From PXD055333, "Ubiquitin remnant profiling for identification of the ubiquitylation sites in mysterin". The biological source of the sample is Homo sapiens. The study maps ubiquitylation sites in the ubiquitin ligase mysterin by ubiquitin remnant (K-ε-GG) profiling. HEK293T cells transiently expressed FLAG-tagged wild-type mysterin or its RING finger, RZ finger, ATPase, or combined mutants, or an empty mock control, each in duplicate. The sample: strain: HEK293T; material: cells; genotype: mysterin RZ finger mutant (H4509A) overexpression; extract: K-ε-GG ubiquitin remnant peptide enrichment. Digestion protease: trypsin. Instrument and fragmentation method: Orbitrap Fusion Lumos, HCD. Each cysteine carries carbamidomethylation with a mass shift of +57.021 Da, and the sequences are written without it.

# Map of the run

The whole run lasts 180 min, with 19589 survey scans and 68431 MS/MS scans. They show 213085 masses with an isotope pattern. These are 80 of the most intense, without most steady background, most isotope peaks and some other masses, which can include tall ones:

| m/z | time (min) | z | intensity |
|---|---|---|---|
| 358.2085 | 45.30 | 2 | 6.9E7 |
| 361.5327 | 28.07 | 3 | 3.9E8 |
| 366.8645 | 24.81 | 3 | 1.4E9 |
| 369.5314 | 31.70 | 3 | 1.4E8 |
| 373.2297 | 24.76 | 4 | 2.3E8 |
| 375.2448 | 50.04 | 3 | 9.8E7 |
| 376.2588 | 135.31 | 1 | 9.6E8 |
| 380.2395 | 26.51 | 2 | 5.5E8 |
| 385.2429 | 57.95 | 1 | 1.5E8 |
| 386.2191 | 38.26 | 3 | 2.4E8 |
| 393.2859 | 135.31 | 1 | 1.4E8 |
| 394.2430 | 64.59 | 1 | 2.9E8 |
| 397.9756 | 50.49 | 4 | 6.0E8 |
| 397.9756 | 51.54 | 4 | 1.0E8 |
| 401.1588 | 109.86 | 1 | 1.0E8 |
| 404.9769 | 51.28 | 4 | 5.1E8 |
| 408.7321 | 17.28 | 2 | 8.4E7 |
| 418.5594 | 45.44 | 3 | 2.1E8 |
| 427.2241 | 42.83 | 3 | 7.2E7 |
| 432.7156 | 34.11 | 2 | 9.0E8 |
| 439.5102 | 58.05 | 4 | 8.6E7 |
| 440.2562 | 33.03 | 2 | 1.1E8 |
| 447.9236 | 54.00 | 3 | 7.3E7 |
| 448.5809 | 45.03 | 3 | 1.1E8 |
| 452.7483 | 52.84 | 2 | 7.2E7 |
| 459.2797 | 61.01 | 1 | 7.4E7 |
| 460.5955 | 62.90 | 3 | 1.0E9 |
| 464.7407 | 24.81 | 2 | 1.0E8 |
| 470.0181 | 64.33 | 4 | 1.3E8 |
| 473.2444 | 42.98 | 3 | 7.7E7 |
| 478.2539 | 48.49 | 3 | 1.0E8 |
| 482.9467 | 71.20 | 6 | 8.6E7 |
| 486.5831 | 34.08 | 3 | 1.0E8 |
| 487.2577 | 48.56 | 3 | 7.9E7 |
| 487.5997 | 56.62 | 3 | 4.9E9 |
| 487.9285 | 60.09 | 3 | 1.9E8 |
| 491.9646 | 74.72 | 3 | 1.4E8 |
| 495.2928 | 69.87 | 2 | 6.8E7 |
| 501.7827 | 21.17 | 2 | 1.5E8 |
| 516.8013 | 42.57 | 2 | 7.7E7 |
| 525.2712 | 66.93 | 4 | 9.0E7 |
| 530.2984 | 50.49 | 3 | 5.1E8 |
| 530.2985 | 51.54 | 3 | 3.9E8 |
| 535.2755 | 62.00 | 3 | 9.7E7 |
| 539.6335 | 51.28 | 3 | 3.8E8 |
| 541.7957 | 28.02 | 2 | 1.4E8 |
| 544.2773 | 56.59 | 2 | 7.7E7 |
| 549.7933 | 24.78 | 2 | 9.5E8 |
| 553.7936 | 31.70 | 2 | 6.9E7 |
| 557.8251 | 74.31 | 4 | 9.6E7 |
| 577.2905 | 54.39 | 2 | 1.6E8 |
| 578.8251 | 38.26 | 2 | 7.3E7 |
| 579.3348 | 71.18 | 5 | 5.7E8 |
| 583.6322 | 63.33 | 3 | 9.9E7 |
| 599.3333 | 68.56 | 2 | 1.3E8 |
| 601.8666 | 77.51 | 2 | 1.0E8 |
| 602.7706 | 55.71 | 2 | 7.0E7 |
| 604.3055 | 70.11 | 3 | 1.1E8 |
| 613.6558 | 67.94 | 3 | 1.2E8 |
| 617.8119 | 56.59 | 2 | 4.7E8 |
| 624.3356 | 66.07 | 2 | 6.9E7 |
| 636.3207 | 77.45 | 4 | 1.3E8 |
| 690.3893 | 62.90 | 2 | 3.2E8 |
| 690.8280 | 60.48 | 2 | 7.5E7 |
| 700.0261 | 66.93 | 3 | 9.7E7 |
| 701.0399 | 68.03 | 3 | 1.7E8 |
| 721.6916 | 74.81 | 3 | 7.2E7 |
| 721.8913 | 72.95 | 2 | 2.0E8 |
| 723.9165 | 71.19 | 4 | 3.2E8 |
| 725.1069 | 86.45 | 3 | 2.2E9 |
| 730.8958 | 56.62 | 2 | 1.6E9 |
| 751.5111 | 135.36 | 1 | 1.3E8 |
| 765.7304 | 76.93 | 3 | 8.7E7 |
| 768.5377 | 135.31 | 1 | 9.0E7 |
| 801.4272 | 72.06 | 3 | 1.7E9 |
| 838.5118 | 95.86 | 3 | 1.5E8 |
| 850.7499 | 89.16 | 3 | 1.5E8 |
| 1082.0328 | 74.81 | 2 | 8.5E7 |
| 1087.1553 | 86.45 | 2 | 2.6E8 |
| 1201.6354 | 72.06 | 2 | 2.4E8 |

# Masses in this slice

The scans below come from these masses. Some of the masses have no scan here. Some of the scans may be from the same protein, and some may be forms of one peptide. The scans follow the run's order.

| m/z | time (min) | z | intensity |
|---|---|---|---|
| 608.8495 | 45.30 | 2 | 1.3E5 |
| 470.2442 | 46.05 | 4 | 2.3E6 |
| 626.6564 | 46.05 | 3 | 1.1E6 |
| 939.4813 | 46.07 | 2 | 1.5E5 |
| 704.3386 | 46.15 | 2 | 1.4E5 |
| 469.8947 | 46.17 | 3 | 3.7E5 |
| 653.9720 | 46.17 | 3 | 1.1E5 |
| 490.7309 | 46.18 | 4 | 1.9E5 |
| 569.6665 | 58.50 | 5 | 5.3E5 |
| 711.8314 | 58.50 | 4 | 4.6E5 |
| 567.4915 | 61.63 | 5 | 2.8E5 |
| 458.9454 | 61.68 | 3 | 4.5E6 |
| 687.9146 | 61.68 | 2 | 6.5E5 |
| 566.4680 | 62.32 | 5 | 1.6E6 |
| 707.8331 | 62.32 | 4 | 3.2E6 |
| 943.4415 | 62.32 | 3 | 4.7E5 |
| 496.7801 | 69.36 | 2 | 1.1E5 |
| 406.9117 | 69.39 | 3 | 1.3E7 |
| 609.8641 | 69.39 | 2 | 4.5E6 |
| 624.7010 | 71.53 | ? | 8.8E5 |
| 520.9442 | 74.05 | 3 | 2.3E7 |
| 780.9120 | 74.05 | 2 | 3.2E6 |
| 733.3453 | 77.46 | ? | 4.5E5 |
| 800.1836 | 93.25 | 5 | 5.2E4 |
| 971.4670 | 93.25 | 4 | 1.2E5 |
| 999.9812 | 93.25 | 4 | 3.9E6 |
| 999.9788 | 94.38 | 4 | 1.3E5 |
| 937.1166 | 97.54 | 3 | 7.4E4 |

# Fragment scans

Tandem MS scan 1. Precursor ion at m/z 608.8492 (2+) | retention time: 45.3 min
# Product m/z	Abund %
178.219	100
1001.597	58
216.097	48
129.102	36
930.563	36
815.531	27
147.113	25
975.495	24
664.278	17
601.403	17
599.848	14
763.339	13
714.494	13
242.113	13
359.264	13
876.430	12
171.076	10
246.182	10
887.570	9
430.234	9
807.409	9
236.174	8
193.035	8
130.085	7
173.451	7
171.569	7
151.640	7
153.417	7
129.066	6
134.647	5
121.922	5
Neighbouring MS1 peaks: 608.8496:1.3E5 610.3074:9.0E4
Plausible peptides: {"GGTNADTIKLVK": "90%"}
Assigned peaks: 147.113 -> y1, 246.182 -> y2, 359.264 -> y3, 1001.597 -> y9, 216.097 -> b3, 129.102 -> y1-H2O, 130.085 -> y1-NH3, 599.848 -> parent-H2O 2+

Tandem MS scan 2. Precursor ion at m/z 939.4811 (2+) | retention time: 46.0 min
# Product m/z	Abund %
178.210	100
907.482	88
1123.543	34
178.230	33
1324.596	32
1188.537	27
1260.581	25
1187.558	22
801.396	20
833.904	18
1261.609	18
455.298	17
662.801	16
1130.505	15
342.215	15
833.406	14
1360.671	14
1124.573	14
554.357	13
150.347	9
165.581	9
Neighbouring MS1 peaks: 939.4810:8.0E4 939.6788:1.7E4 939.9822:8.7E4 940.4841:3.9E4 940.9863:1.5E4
Plausible peptides: {"LVK(+114.04)VHGGTTADM(+15.99)IYSR": "90%"}
Assigned peaks: 1130.505 -> y10, 1324.596 -> y12, 662.801 -> y12 2+, 833.406 -> y14 2+, 455.298 -> b3, 554.357 -> b4, 1123.543 -> y11-CH4SO, 907.482 -> parent-CH4SO 2+, 833.904 -> y14 2+ iso1

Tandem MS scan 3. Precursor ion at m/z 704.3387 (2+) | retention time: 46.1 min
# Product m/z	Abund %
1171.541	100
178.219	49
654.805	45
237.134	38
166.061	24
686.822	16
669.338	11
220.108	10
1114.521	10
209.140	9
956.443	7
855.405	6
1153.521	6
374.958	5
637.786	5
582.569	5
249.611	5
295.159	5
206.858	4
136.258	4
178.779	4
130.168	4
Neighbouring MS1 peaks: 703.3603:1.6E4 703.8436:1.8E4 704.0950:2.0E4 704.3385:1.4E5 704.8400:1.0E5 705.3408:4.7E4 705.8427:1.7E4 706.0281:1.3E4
Plausible peptides: {"VHGGTTADMIYSR": "99%"}
Assigned peaks: 669.338 -> y5, 855.405 -> y7, 956.443 -> y8, 1114.521 -> y10, 1171.541 -> y11, 654.805 -> y12 2+, 237.134 -> b2, 1153.521 -> y11-H2O, 209.140 -> a2

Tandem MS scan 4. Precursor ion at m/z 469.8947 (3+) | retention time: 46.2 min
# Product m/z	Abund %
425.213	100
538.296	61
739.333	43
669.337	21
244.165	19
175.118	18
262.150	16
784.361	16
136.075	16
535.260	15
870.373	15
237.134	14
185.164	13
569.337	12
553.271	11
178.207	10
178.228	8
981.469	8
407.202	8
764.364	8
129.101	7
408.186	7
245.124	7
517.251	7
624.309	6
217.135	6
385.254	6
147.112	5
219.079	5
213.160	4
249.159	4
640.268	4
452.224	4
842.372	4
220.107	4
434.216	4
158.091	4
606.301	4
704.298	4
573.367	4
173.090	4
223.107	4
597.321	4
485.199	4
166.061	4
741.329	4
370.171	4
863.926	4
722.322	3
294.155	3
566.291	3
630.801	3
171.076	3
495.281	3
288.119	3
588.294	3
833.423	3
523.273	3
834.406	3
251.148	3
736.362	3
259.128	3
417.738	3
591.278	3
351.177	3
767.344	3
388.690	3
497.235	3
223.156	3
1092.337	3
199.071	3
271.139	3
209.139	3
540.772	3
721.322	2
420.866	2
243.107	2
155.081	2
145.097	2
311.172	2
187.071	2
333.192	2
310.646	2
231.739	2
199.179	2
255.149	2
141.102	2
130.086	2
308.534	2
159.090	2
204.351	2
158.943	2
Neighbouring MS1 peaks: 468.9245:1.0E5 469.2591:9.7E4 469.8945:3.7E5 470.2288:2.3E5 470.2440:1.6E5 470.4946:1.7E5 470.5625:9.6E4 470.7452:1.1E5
Plausible peptides: {"VHGGTTADMIYSR": "99%"}
Assigned peaks: 175.118 -> y1, 262.150 -> y2, 425.213 -> y3, 538.296 -> y4, 669.337 -> y5, 784.361 -> y6, 237.134 -> b2, 294.155 -> b3, 351.177 -> b4, 452.224 -> b5, 553.271 -> b6, 624.309 -> b7, 739.333 -> b8, 370.171 -> b8 2+, 870.373 -> b9, 158.091 -> y1-NH3, 245.124 -> y2-NH3, 407.202 -> y3-H2O, 408.186 -> y3-NH3, 767.344 -> y6-NH3, 434.216 -> b5-H2O, 535.260 -> b6-H2O, 606.301 -> b7-H2O, 721.322 -> b8-H2O, 209.139 -> a2, 145.097 -> int(TA-CO), 155.081 -> int(TA-H2O), 173.090 -> int(TA), 187.071 -> int(AD), 288.119 -> int(TAD), 136.075 -> Imm-Y

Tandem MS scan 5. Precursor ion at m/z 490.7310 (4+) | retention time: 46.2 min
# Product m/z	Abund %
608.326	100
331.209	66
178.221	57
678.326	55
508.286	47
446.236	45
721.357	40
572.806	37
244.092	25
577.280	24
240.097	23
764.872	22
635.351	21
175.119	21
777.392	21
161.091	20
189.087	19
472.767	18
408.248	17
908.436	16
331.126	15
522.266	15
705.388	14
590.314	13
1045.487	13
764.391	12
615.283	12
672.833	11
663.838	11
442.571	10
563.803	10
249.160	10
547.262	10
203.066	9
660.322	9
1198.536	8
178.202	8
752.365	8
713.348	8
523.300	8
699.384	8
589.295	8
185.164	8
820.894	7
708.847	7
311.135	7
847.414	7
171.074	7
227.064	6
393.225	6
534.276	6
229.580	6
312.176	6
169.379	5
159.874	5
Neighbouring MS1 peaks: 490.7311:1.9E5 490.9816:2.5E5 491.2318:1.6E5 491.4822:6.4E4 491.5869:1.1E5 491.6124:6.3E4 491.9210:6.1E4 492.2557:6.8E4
Plausible peptides: {"TSDQSPGK(+114.04)HMVTMDGVR": "99%"}
Assigned peaks: 175.119 -> y1, 331.209 -> y3, 446.236 -> y4, 577.280 -> y5, 678.326 -> y6, 777.392 -> y7, 908.436 -> y8, 1045.487 -> y9, 672.833 -> y11 2+, 721.357 -> y12 2+, 764.872 -> y13 2+, 189.087 -> b2, 660.322 -> y6-H2O, 171.074 -> b2-H2O, 161.091 -> a2, 331.126 -> int(SDQ), 534.276 -> int(PGK(+114.04)H), 764.391 -> int(PGK(+114.04)HMV)

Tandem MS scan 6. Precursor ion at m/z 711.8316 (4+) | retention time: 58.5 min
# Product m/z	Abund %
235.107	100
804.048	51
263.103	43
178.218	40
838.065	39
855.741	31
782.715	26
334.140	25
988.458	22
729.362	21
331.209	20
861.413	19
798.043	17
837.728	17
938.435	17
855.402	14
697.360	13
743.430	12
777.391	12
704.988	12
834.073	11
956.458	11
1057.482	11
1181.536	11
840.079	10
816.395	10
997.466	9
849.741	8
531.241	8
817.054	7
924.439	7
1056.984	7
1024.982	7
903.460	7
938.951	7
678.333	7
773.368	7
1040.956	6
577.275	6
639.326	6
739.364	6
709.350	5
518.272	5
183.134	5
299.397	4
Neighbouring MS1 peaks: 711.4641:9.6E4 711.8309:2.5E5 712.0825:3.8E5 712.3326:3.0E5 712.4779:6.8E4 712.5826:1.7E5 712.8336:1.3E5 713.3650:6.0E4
Compared with scan 5, the neutral mass is about 884.40 Da heavier. The peaks in common include that scan's y3, y5, y6 and y7.
Plausible peptides: {"DFATPSLHTSDQSPGK(+114.04)HM(+15.99)VTMDGVR": "99%"}
Assigned peaks: 331.209 -> y3, 577.275 -> y5, 678.333 -> y6, 777.391 -> y7, 924.439 -> y8, 531.241 -> y9 2+, 729.362 -> y12 2+, 988.458 -> y17 2+, 1056.984 -> y18 2+, 704.988 -> y18 3+, 804.048 -> y21 3+, 837.728 -> y22 3+, 861.413 -> y23 3+, 263.103 -> b2, 334.140 -> b3, 1057.482 -> b10, 956.458 -> y17-CH4SO 2+, 1024.982 -> y18-CH4SO 2+, 235.107 -> a2, 838.065 -> y22 3+ iso1

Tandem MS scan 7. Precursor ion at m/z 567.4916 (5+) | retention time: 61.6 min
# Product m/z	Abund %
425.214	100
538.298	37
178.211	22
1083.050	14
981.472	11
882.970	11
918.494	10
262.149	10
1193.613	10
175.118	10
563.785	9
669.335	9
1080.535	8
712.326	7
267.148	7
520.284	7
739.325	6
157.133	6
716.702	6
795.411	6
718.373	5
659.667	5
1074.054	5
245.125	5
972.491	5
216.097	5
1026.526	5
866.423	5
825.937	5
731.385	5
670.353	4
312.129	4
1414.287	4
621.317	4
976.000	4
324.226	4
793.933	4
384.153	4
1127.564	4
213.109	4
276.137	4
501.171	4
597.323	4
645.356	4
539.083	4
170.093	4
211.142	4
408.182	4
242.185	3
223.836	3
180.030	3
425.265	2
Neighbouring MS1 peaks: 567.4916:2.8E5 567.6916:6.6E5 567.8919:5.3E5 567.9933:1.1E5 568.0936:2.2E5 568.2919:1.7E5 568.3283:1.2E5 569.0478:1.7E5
Plausible peptides: {"GGTNADTIK(+114.04)LVK(+114.04)VHGGTTADMIYSR": "30%", "none of these": "70%"}
Assigned peaks: 175.118 -> y1, 262.149 -> y2, 425.214 -> y3, 213.109 -> y3 2+, 538.298 -> y4, 669.335 -> y5, 621.317 -> y16 3+, 216.097 -> b3, 1083.050 -> b20 2+, 245.125 -> y2-NH3, 408.182 -> y3-NH3, 520.284 -> y4-H2O, 866.423 -> y15-NH3 2+, 312.129 -> b4-H2O, 384.153 -> b5-NH3, 712.326 -> b8-H2O, 1074.054 -> b20-H2O 2+

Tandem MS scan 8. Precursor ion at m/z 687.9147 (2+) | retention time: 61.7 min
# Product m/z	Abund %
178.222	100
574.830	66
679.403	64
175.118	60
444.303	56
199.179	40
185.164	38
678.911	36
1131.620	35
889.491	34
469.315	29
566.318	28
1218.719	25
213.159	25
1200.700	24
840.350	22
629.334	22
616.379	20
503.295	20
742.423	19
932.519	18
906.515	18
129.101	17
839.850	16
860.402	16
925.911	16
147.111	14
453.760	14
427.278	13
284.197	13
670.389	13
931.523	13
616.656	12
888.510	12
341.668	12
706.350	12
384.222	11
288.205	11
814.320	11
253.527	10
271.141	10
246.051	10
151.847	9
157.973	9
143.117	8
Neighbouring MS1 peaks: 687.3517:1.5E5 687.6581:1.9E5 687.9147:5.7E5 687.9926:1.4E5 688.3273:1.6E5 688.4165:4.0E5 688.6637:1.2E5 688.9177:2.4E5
Plausible peptides: {"LIK(+114.04)FLSDLRR": "99%"}
Assigned peaks: 175.118 -> y1, 444.303 -> y3, 906.515 -> y7, 453.760 -> y7 2+, 574.830 -> y8 2+, 469.315 -> b3, 616.379 -> b4, 931.523 -> b7, 1200.700 -> b9, 427.278 -> y3-NH3, 629.334 -> y5-NH3, 742.423 -> y6-NH3, 888.510 -> y7-H2O, 889.491 -> y7-NH3, 1131.620 -> y8-NH3, 566.318 -> y8-NH3 2+, 199.179 -> a2, 678.911 -> parent-H2O 2+, 679.403 -> parent-NH3 2+, 503.295 -> int(IK(+114.04)F)

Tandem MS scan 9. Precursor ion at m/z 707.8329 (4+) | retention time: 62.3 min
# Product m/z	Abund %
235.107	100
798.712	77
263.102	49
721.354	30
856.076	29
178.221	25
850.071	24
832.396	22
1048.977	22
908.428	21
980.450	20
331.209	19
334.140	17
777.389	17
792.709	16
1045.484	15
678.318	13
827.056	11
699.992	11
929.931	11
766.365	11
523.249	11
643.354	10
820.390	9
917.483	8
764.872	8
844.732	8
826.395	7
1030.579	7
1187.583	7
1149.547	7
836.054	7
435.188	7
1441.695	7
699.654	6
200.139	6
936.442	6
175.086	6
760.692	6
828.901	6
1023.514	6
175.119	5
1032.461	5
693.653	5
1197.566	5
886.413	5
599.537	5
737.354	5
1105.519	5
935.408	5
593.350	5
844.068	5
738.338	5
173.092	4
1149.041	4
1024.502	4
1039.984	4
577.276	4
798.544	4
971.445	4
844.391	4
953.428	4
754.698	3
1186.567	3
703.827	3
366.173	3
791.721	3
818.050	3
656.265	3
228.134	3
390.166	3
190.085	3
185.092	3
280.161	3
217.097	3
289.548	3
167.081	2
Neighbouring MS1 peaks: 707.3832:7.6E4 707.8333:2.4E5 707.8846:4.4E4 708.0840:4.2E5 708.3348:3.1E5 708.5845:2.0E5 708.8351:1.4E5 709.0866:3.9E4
Against scan 6, this peptide measures about 15.99 Da lighter. Shared peaks include scan 6's b2, b3, y3, y5, y6 and y7. Shifted by that mass, divided by the ion's charge: that scan's y8 to 908.428, y9 2+ to 523.249, y12 2+ to 721.354, y17 2+ to 980.450, y18 2+ to 1048.977.
Plausible peptides: {"DFATPSLHTSDQSPGK(+114.04)HMVTMDGVR": "99%"}
Assigned peaks: 175.119 -> y1, 331.209 -> y3, 577.276 -> y5, 678.318 -> y6, 777.389 -> y7, 908.428 -> y8, 1045.484 -> y9, 523.249 -> y9 2+, 1441.695 -> y12, 721.354 -> y12 2+, 764.872 -> y13 2+, 828.901 -> y14 2+, 886.413 -> y15 2+, 929.931 -> y16 2+, 980.450 -> y17 2+, 1048.977 -> y18 2+, 699.654 -> y18 3+, 1105.519 -> y19 2+, 737.354 -> y19 3+, 1149.041 -> y20 2+, 766.365 -> y20 3+, 1197.566 -> y21 2+, 798.712 -> y21 3+, 832.396 -> y22 3+, 856.076 -> y23 3+, 263.102 -> b2, 334.140 -> b3, 435.188 -> b4, 820.390 -> y14-NH3 2+, 971.445 -> y17-H2O 2+, 1039.984 -> y18-H2O 2+, 235.107 -> a2, 167.081 -> int(PS-H2O), 173.092 -> int(AT), 185.092 -> int(PS), 699.992 -> y18 3+ iso1, 1149.547 -> y20 2+ iso1

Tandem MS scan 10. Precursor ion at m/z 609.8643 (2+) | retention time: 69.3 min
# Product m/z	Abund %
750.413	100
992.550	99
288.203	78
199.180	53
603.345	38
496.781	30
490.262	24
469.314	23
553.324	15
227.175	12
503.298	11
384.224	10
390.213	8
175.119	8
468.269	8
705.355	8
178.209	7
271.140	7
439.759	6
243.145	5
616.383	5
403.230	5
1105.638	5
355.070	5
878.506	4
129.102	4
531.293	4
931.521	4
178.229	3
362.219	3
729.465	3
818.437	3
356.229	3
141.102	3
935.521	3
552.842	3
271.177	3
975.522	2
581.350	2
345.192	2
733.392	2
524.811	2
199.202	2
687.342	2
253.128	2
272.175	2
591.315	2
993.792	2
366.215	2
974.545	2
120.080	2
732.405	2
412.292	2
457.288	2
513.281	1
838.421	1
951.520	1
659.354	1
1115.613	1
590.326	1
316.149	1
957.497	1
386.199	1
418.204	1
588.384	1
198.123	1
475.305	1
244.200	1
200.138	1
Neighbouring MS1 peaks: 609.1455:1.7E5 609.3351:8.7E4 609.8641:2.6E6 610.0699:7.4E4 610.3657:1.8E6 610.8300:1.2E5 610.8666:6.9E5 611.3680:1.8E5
Against scan 8, this peptide measures about 156.10 Da lighter. Recurring here: that scan's b3, b4, b7 and y1. Shifted by that mass, divided by the ion's charge: that scan's y3 to 288.203 (y2 here), y7 to 750.413 (y6 here), y8 2+ to 496.781 (y7 2+ here).
Plausible peptides: {"LIK(+114.04)FLSDLR": "99%"}
Assigned peaks: 175.119 -> y1, 288.203 -> y2, 403.230 -> y3, 490.262 -> y4, 603.345 -> y5, 750.413 -> y6, 992.550 -> y7, 496.781 -> y7 2+, 1105.638 -> y8, 553.324 -> y8 2+, 227.175 -> b2, 469.314 -> b3, 616.383 -> b4, 729.465 -> b5, 931.521 -> b7, 271.177 -> y2-NH3, 386.199 -> y3-NH3, 732.405 -> y6-H2O, 733.392 -> y6-NH3, 974.545 -> y7-H2O, 975.522 -> y7-NH3, 356.229 -> b5-H2O 2+, 199.180 -> a2, 588.384 -> a4, 316.149 -> int(LSD), 362.219 -> int(K(+114.04)F-CO), 390.213 -> int(K(+114.04)F), 503.298 -> int(IK(+114.04)F), 590.326 -> int(K(+114.04)FLS), 120.080 -> Imm-F

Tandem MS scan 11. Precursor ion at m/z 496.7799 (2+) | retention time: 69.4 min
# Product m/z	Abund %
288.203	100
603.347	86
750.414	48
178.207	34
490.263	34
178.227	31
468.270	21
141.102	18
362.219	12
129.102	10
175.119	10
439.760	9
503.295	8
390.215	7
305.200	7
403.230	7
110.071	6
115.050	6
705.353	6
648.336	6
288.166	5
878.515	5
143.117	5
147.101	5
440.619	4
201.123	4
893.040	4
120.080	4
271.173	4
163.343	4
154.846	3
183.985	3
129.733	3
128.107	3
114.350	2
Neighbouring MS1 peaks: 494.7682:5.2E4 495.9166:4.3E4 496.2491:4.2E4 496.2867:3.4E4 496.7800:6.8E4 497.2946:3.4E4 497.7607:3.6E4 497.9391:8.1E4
Against scan 10, the neutral mass is about 226.17 Da lighter. The two peak together, so the shorter may have broken off the longer in the ion source. The peaks in common include that scan's y1, y2, y3, y4, y5 and y6. Shifted by that mass: scan 10's b4 to 390.215 (b2 here), b5 to 503.295 (b3 here), b7 to 705.353 (b5 here).
Plausible peptides: {"K(+114.04)FLSDLR": "99%"}
Assigned peaks: 175.119 -> y1, 288.203 -> y2, 403.230 -> y3, 490.263 -> y4, 603.347 -> y5, 750.414 -> y6, 390.215 -> b2, 503.295 -> b3, 705.353 -> b5, 271.173 -> y2-NH3, 362.219 -> a2, 201.123 -> int(LS), 120.080 -> Imm-F

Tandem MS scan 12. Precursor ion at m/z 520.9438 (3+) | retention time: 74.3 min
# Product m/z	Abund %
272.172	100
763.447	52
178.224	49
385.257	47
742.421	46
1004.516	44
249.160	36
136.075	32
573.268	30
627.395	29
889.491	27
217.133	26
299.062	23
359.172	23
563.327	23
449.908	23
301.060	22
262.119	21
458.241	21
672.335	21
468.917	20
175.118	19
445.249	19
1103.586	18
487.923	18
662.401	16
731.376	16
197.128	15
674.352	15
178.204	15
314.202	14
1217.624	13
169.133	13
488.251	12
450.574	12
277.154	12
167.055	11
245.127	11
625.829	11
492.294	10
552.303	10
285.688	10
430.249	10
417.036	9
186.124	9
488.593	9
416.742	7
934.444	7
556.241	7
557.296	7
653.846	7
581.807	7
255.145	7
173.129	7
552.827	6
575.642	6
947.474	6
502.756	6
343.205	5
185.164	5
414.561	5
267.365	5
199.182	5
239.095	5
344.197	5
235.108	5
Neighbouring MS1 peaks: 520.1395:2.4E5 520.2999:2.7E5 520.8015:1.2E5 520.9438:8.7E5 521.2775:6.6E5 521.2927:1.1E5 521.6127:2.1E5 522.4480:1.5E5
Plausible peptides: {"VPFNVDFDK(+114.04)LPR": "99%"}
Assigned peaks: 175.118 -> y1, 272.172 -> y2, 385.257 -> y3, 627.395 -> y4, 314.202 -> y4 2+, 742.421 -> y5, 889.491 -> y6, 445.249 -> y6 2+, 1004.516 -> y7, 502.756 -> y7 2+, 1103.586 -> y8, 552.303 -> y8 2+, 1217.624 -> y9, 731.376 -> y11 2+, 487.923 -> y11 3+, 197.128 -> b2, 344.197 -> b3, 458.241 -> b4, 672.335 -> b6, 255.145 -> y2-NH3, 169.133 -> a2, 430.249 -> a4, 217.133 -> int(PF-CO), 245.127 -> int(PF), 262.119 -> int(FN), 359.172 -> int(PFN), 573.268 -> int(PFNVD)
Probable second peptide in the scan: YLTVAAVFR/2 at m/z 520.30, with 277.154 -> b2, 492.294 -> y4, 563.327 -> y5, 662.401 -> y6, 763.447 -> y7

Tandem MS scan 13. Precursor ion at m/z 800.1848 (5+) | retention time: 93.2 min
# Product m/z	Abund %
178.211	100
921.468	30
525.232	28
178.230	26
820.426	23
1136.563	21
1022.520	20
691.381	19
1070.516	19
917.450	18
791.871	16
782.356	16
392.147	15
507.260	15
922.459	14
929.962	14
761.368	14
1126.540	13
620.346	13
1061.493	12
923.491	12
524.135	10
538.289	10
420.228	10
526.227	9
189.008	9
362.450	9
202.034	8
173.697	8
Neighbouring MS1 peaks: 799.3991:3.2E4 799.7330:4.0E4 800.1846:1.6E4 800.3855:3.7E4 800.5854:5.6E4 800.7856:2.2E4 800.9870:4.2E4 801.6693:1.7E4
Plausible peptides: {"EAENVAFANK(+114.04)DQHQLDTILFFDEANTTEAISCIK": "90%"}
Assigned peaks: 420.228 -> y3, 507.260 -> y4, 620.346 -> y5, 691.381 -> y6, 820.426 -> y7, 921.468 -> y8, 1022.520 -> y9, 1136.563 -> y10, 1126.540 -> b19 2+, 525.232 -> b5-H2O, 1061.493 -> b18-NH3 2+, 392.147 -> int(FDE)

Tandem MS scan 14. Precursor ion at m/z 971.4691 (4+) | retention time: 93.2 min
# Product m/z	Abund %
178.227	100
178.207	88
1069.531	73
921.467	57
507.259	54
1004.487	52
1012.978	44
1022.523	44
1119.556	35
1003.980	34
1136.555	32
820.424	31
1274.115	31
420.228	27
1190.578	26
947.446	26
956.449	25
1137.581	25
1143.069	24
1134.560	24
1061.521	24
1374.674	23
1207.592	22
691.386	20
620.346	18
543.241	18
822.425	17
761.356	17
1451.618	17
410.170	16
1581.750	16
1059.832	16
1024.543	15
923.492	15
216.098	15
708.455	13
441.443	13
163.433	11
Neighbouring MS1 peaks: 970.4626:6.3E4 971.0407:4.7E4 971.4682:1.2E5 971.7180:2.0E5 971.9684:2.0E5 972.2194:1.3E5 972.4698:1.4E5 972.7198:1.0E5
Relative to scan 13, this peptide measures about 114.04 Da lighter. Recurring here: that scan's y3, y4, y5, y6, y7, y8, y9 and y10. Moved by the same mass, divided by the ion's charge: that scan's b19 2+ to 1069.531.
Plausible peptides: {"EAENVAFANKDQHQLDTILFFDEANTTEAISCIK": "90%"}
Assigned peaks: 420.228 -> y3, 507.259 -> y4, 620.346 -> y5, 691.386 -> y6, 820.424 -> y7, 921.467 -> y8, 1022.523 -> y9, 1136.555 -> y10, 1207.592 -> y11, 543.241 -> b5, 761.356 -> b7, 956.449 -> b17 2+, 1012.978 -> b18 2+, 1069.531 -> b19 2+, 1143.069 -> b20 2+, 1274.115 -> b22 2+, 1119.556 -> y10-NH3, 1190.578 -> y11-NH3, 947.446 -> b17-H2O 2+, 1003.980 -> b18-H2O 2+, 1004.487 -> b18-NH3 2+, 1134.560 -> b20-NH3 2+, 216.098 -> int(NT), 410.170 -> int(FFD)

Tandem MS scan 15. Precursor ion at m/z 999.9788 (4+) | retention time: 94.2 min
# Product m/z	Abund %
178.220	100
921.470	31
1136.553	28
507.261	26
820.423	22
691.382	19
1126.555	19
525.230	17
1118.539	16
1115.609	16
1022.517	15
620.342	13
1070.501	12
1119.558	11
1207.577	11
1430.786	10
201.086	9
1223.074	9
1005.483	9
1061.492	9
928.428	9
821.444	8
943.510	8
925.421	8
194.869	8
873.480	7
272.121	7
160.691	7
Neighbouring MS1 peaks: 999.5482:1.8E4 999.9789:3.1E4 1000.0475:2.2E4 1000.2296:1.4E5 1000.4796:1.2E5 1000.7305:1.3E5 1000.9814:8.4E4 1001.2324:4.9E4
The same neutral mass as scan 13, in a different charge state. Shared peaks include scan 13's b19 2+, y4, y5, y6, y7, y8, y9 and y10.
Plausible peptides: {"EAENVAFANK(+114.04)DQHQLDTILFFDEANTTEAISCIK": "90%"}
Assigned peaks: 507.261 -> y4, 620.342 -> y5, 691.382 -> y6, 820.423 -> y7, 921.470 -> y8, 1022.517 -> y9, 1136.553 -> y10, 201.086 -> b2, 1126.555 -> b19 2+, 1005.483 -> y9-NH3, 1118.539 -> y10-H2O, 525.230 -> b5-H2O, 928.428 -> b9-H2O, 1061.492 -> b18-NH3 2+

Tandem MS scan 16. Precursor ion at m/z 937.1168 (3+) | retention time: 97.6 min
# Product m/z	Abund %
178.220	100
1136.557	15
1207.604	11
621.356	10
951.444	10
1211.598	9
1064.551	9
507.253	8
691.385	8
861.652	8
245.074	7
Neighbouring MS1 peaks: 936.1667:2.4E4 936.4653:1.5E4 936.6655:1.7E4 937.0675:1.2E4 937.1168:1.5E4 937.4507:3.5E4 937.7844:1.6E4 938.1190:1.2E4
Against scan 14, the neutral mass is about 1073.52 Da lighter. The peaks in common include that scan's y4, y6, y10 and y11.
Plausible peptides: {"DQHQLDTILFFDEANTTEAISCIK": "90%"}
Assigned peaks: 507.253 -> y4, 691.385 -> y6, 1136.557 -> y10, 1207.604 -> y11, 951.444 -> b8, 1064.551 -> b9, 1211.598 -> b10

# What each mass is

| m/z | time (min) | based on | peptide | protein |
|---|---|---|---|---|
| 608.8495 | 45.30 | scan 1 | GGTNADTIKLVK | RNF213 |
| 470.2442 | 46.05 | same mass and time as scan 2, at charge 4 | LVK(+114.04)VHGGTTADM(+15.99)IYSR | RNF213 |
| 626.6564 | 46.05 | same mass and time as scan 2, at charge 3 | LVK(+114.04)VHGGTTADM(+15.99)IYSR | RNF213 |
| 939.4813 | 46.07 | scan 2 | LVK(+114.04)VHGGTTADM(+15.99)IYSR | RNF213 |
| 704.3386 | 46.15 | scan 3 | VHGGTTADMIYSR | RNF213 |
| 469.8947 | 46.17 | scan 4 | VHGGTTADMIYSR | RNF213 |
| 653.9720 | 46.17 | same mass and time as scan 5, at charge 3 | TSDQSPGK(+114.04)HMVTMDGVR | RNF213 |
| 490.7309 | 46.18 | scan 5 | TSDQSPGK(+114.04)HMVTMDGVR | RNF213 |
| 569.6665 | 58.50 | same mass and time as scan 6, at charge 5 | DFATPSLHTSDQSPGK(+114.04)HM(+15.99)VTMDGVR | RNF213 |
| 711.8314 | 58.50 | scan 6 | DFATPSLHTSDQSPGK(+114.04)HM(+15.99)VTMDGVR | RNF213 |
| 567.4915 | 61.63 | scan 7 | GGTNADTIK(+114.04)LVK(+114.04)VHGGTTADMIYSR (only a guess) | RNF213, if the peptide is right |
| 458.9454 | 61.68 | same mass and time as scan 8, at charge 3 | LIK(+114.04)FLSDLRR | RNF213 |
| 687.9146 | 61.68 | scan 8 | LIK(+114.04)FLSDLRR | RNF213 |
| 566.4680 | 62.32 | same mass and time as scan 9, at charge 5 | DFATPSLHTSDQSPGK(+114.04)HMVTMDGVR | RNF213 |
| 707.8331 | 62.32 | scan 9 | DFATPSLHTSDQSPGK(+114.04)HMVTMDGVR | RNF213 |
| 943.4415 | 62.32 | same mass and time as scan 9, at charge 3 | DFATPSLHTSDQSPGK(+114.04)HMVTMDGVR | RNF213 |
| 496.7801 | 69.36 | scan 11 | K(+114.04)FLSDLR | RNF213 (or a close relative) |
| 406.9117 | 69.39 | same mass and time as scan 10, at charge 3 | LIK(+114.04)FLSDLR | RNF213 |
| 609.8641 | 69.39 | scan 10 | LIK(+114.04)FLSDLR | RNF213 |
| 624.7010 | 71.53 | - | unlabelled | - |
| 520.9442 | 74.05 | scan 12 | VPFNVDFDK(+114.04)LPR | RNF213 |
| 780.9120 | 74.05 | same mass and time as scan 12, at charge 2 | VPFNVDFDK(+114.04)LPR | RNF213 |
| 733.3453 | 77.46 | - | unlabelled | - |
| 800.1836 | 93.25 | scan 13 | EAENVAFANK(+114.04)DQHQLDTILFFDEANTTEAISCIK | RNF213 |
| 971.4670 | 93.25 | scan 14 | EAENVAFANKDQHQLDTILFFDEANTTEAISCIK | RNF213 |
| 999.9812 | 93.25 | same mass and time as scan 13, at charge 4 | EAENVAFANK(+114.04)DQHQLDTILFFDEANTTEAISCIK | RNF213 |
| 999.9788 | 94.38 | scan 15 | EAENVAFANK(+114.04)DQHQLDTILFFDEANTTEAISCIK | RNF213 |
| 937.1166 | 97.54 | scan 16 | DQHQLDTILFFDEANTTEAISCIK | RNF213 |

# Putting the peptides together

- Scans 1, 2, 3, 4, 5, 6, 8, 9, 10, 11, 12, 13, 14, 15 and 16: 11 peptides of E3 ubiquitin-protein ligase RNF213 (RNF213, Q63HN8). These scans cover residues 2261-2285, 2359-2370, 2429-2463 and 2466-2499 of its 5207 residues. 1 of the peptides could also come from a close relative. Scan 7 may belong here too.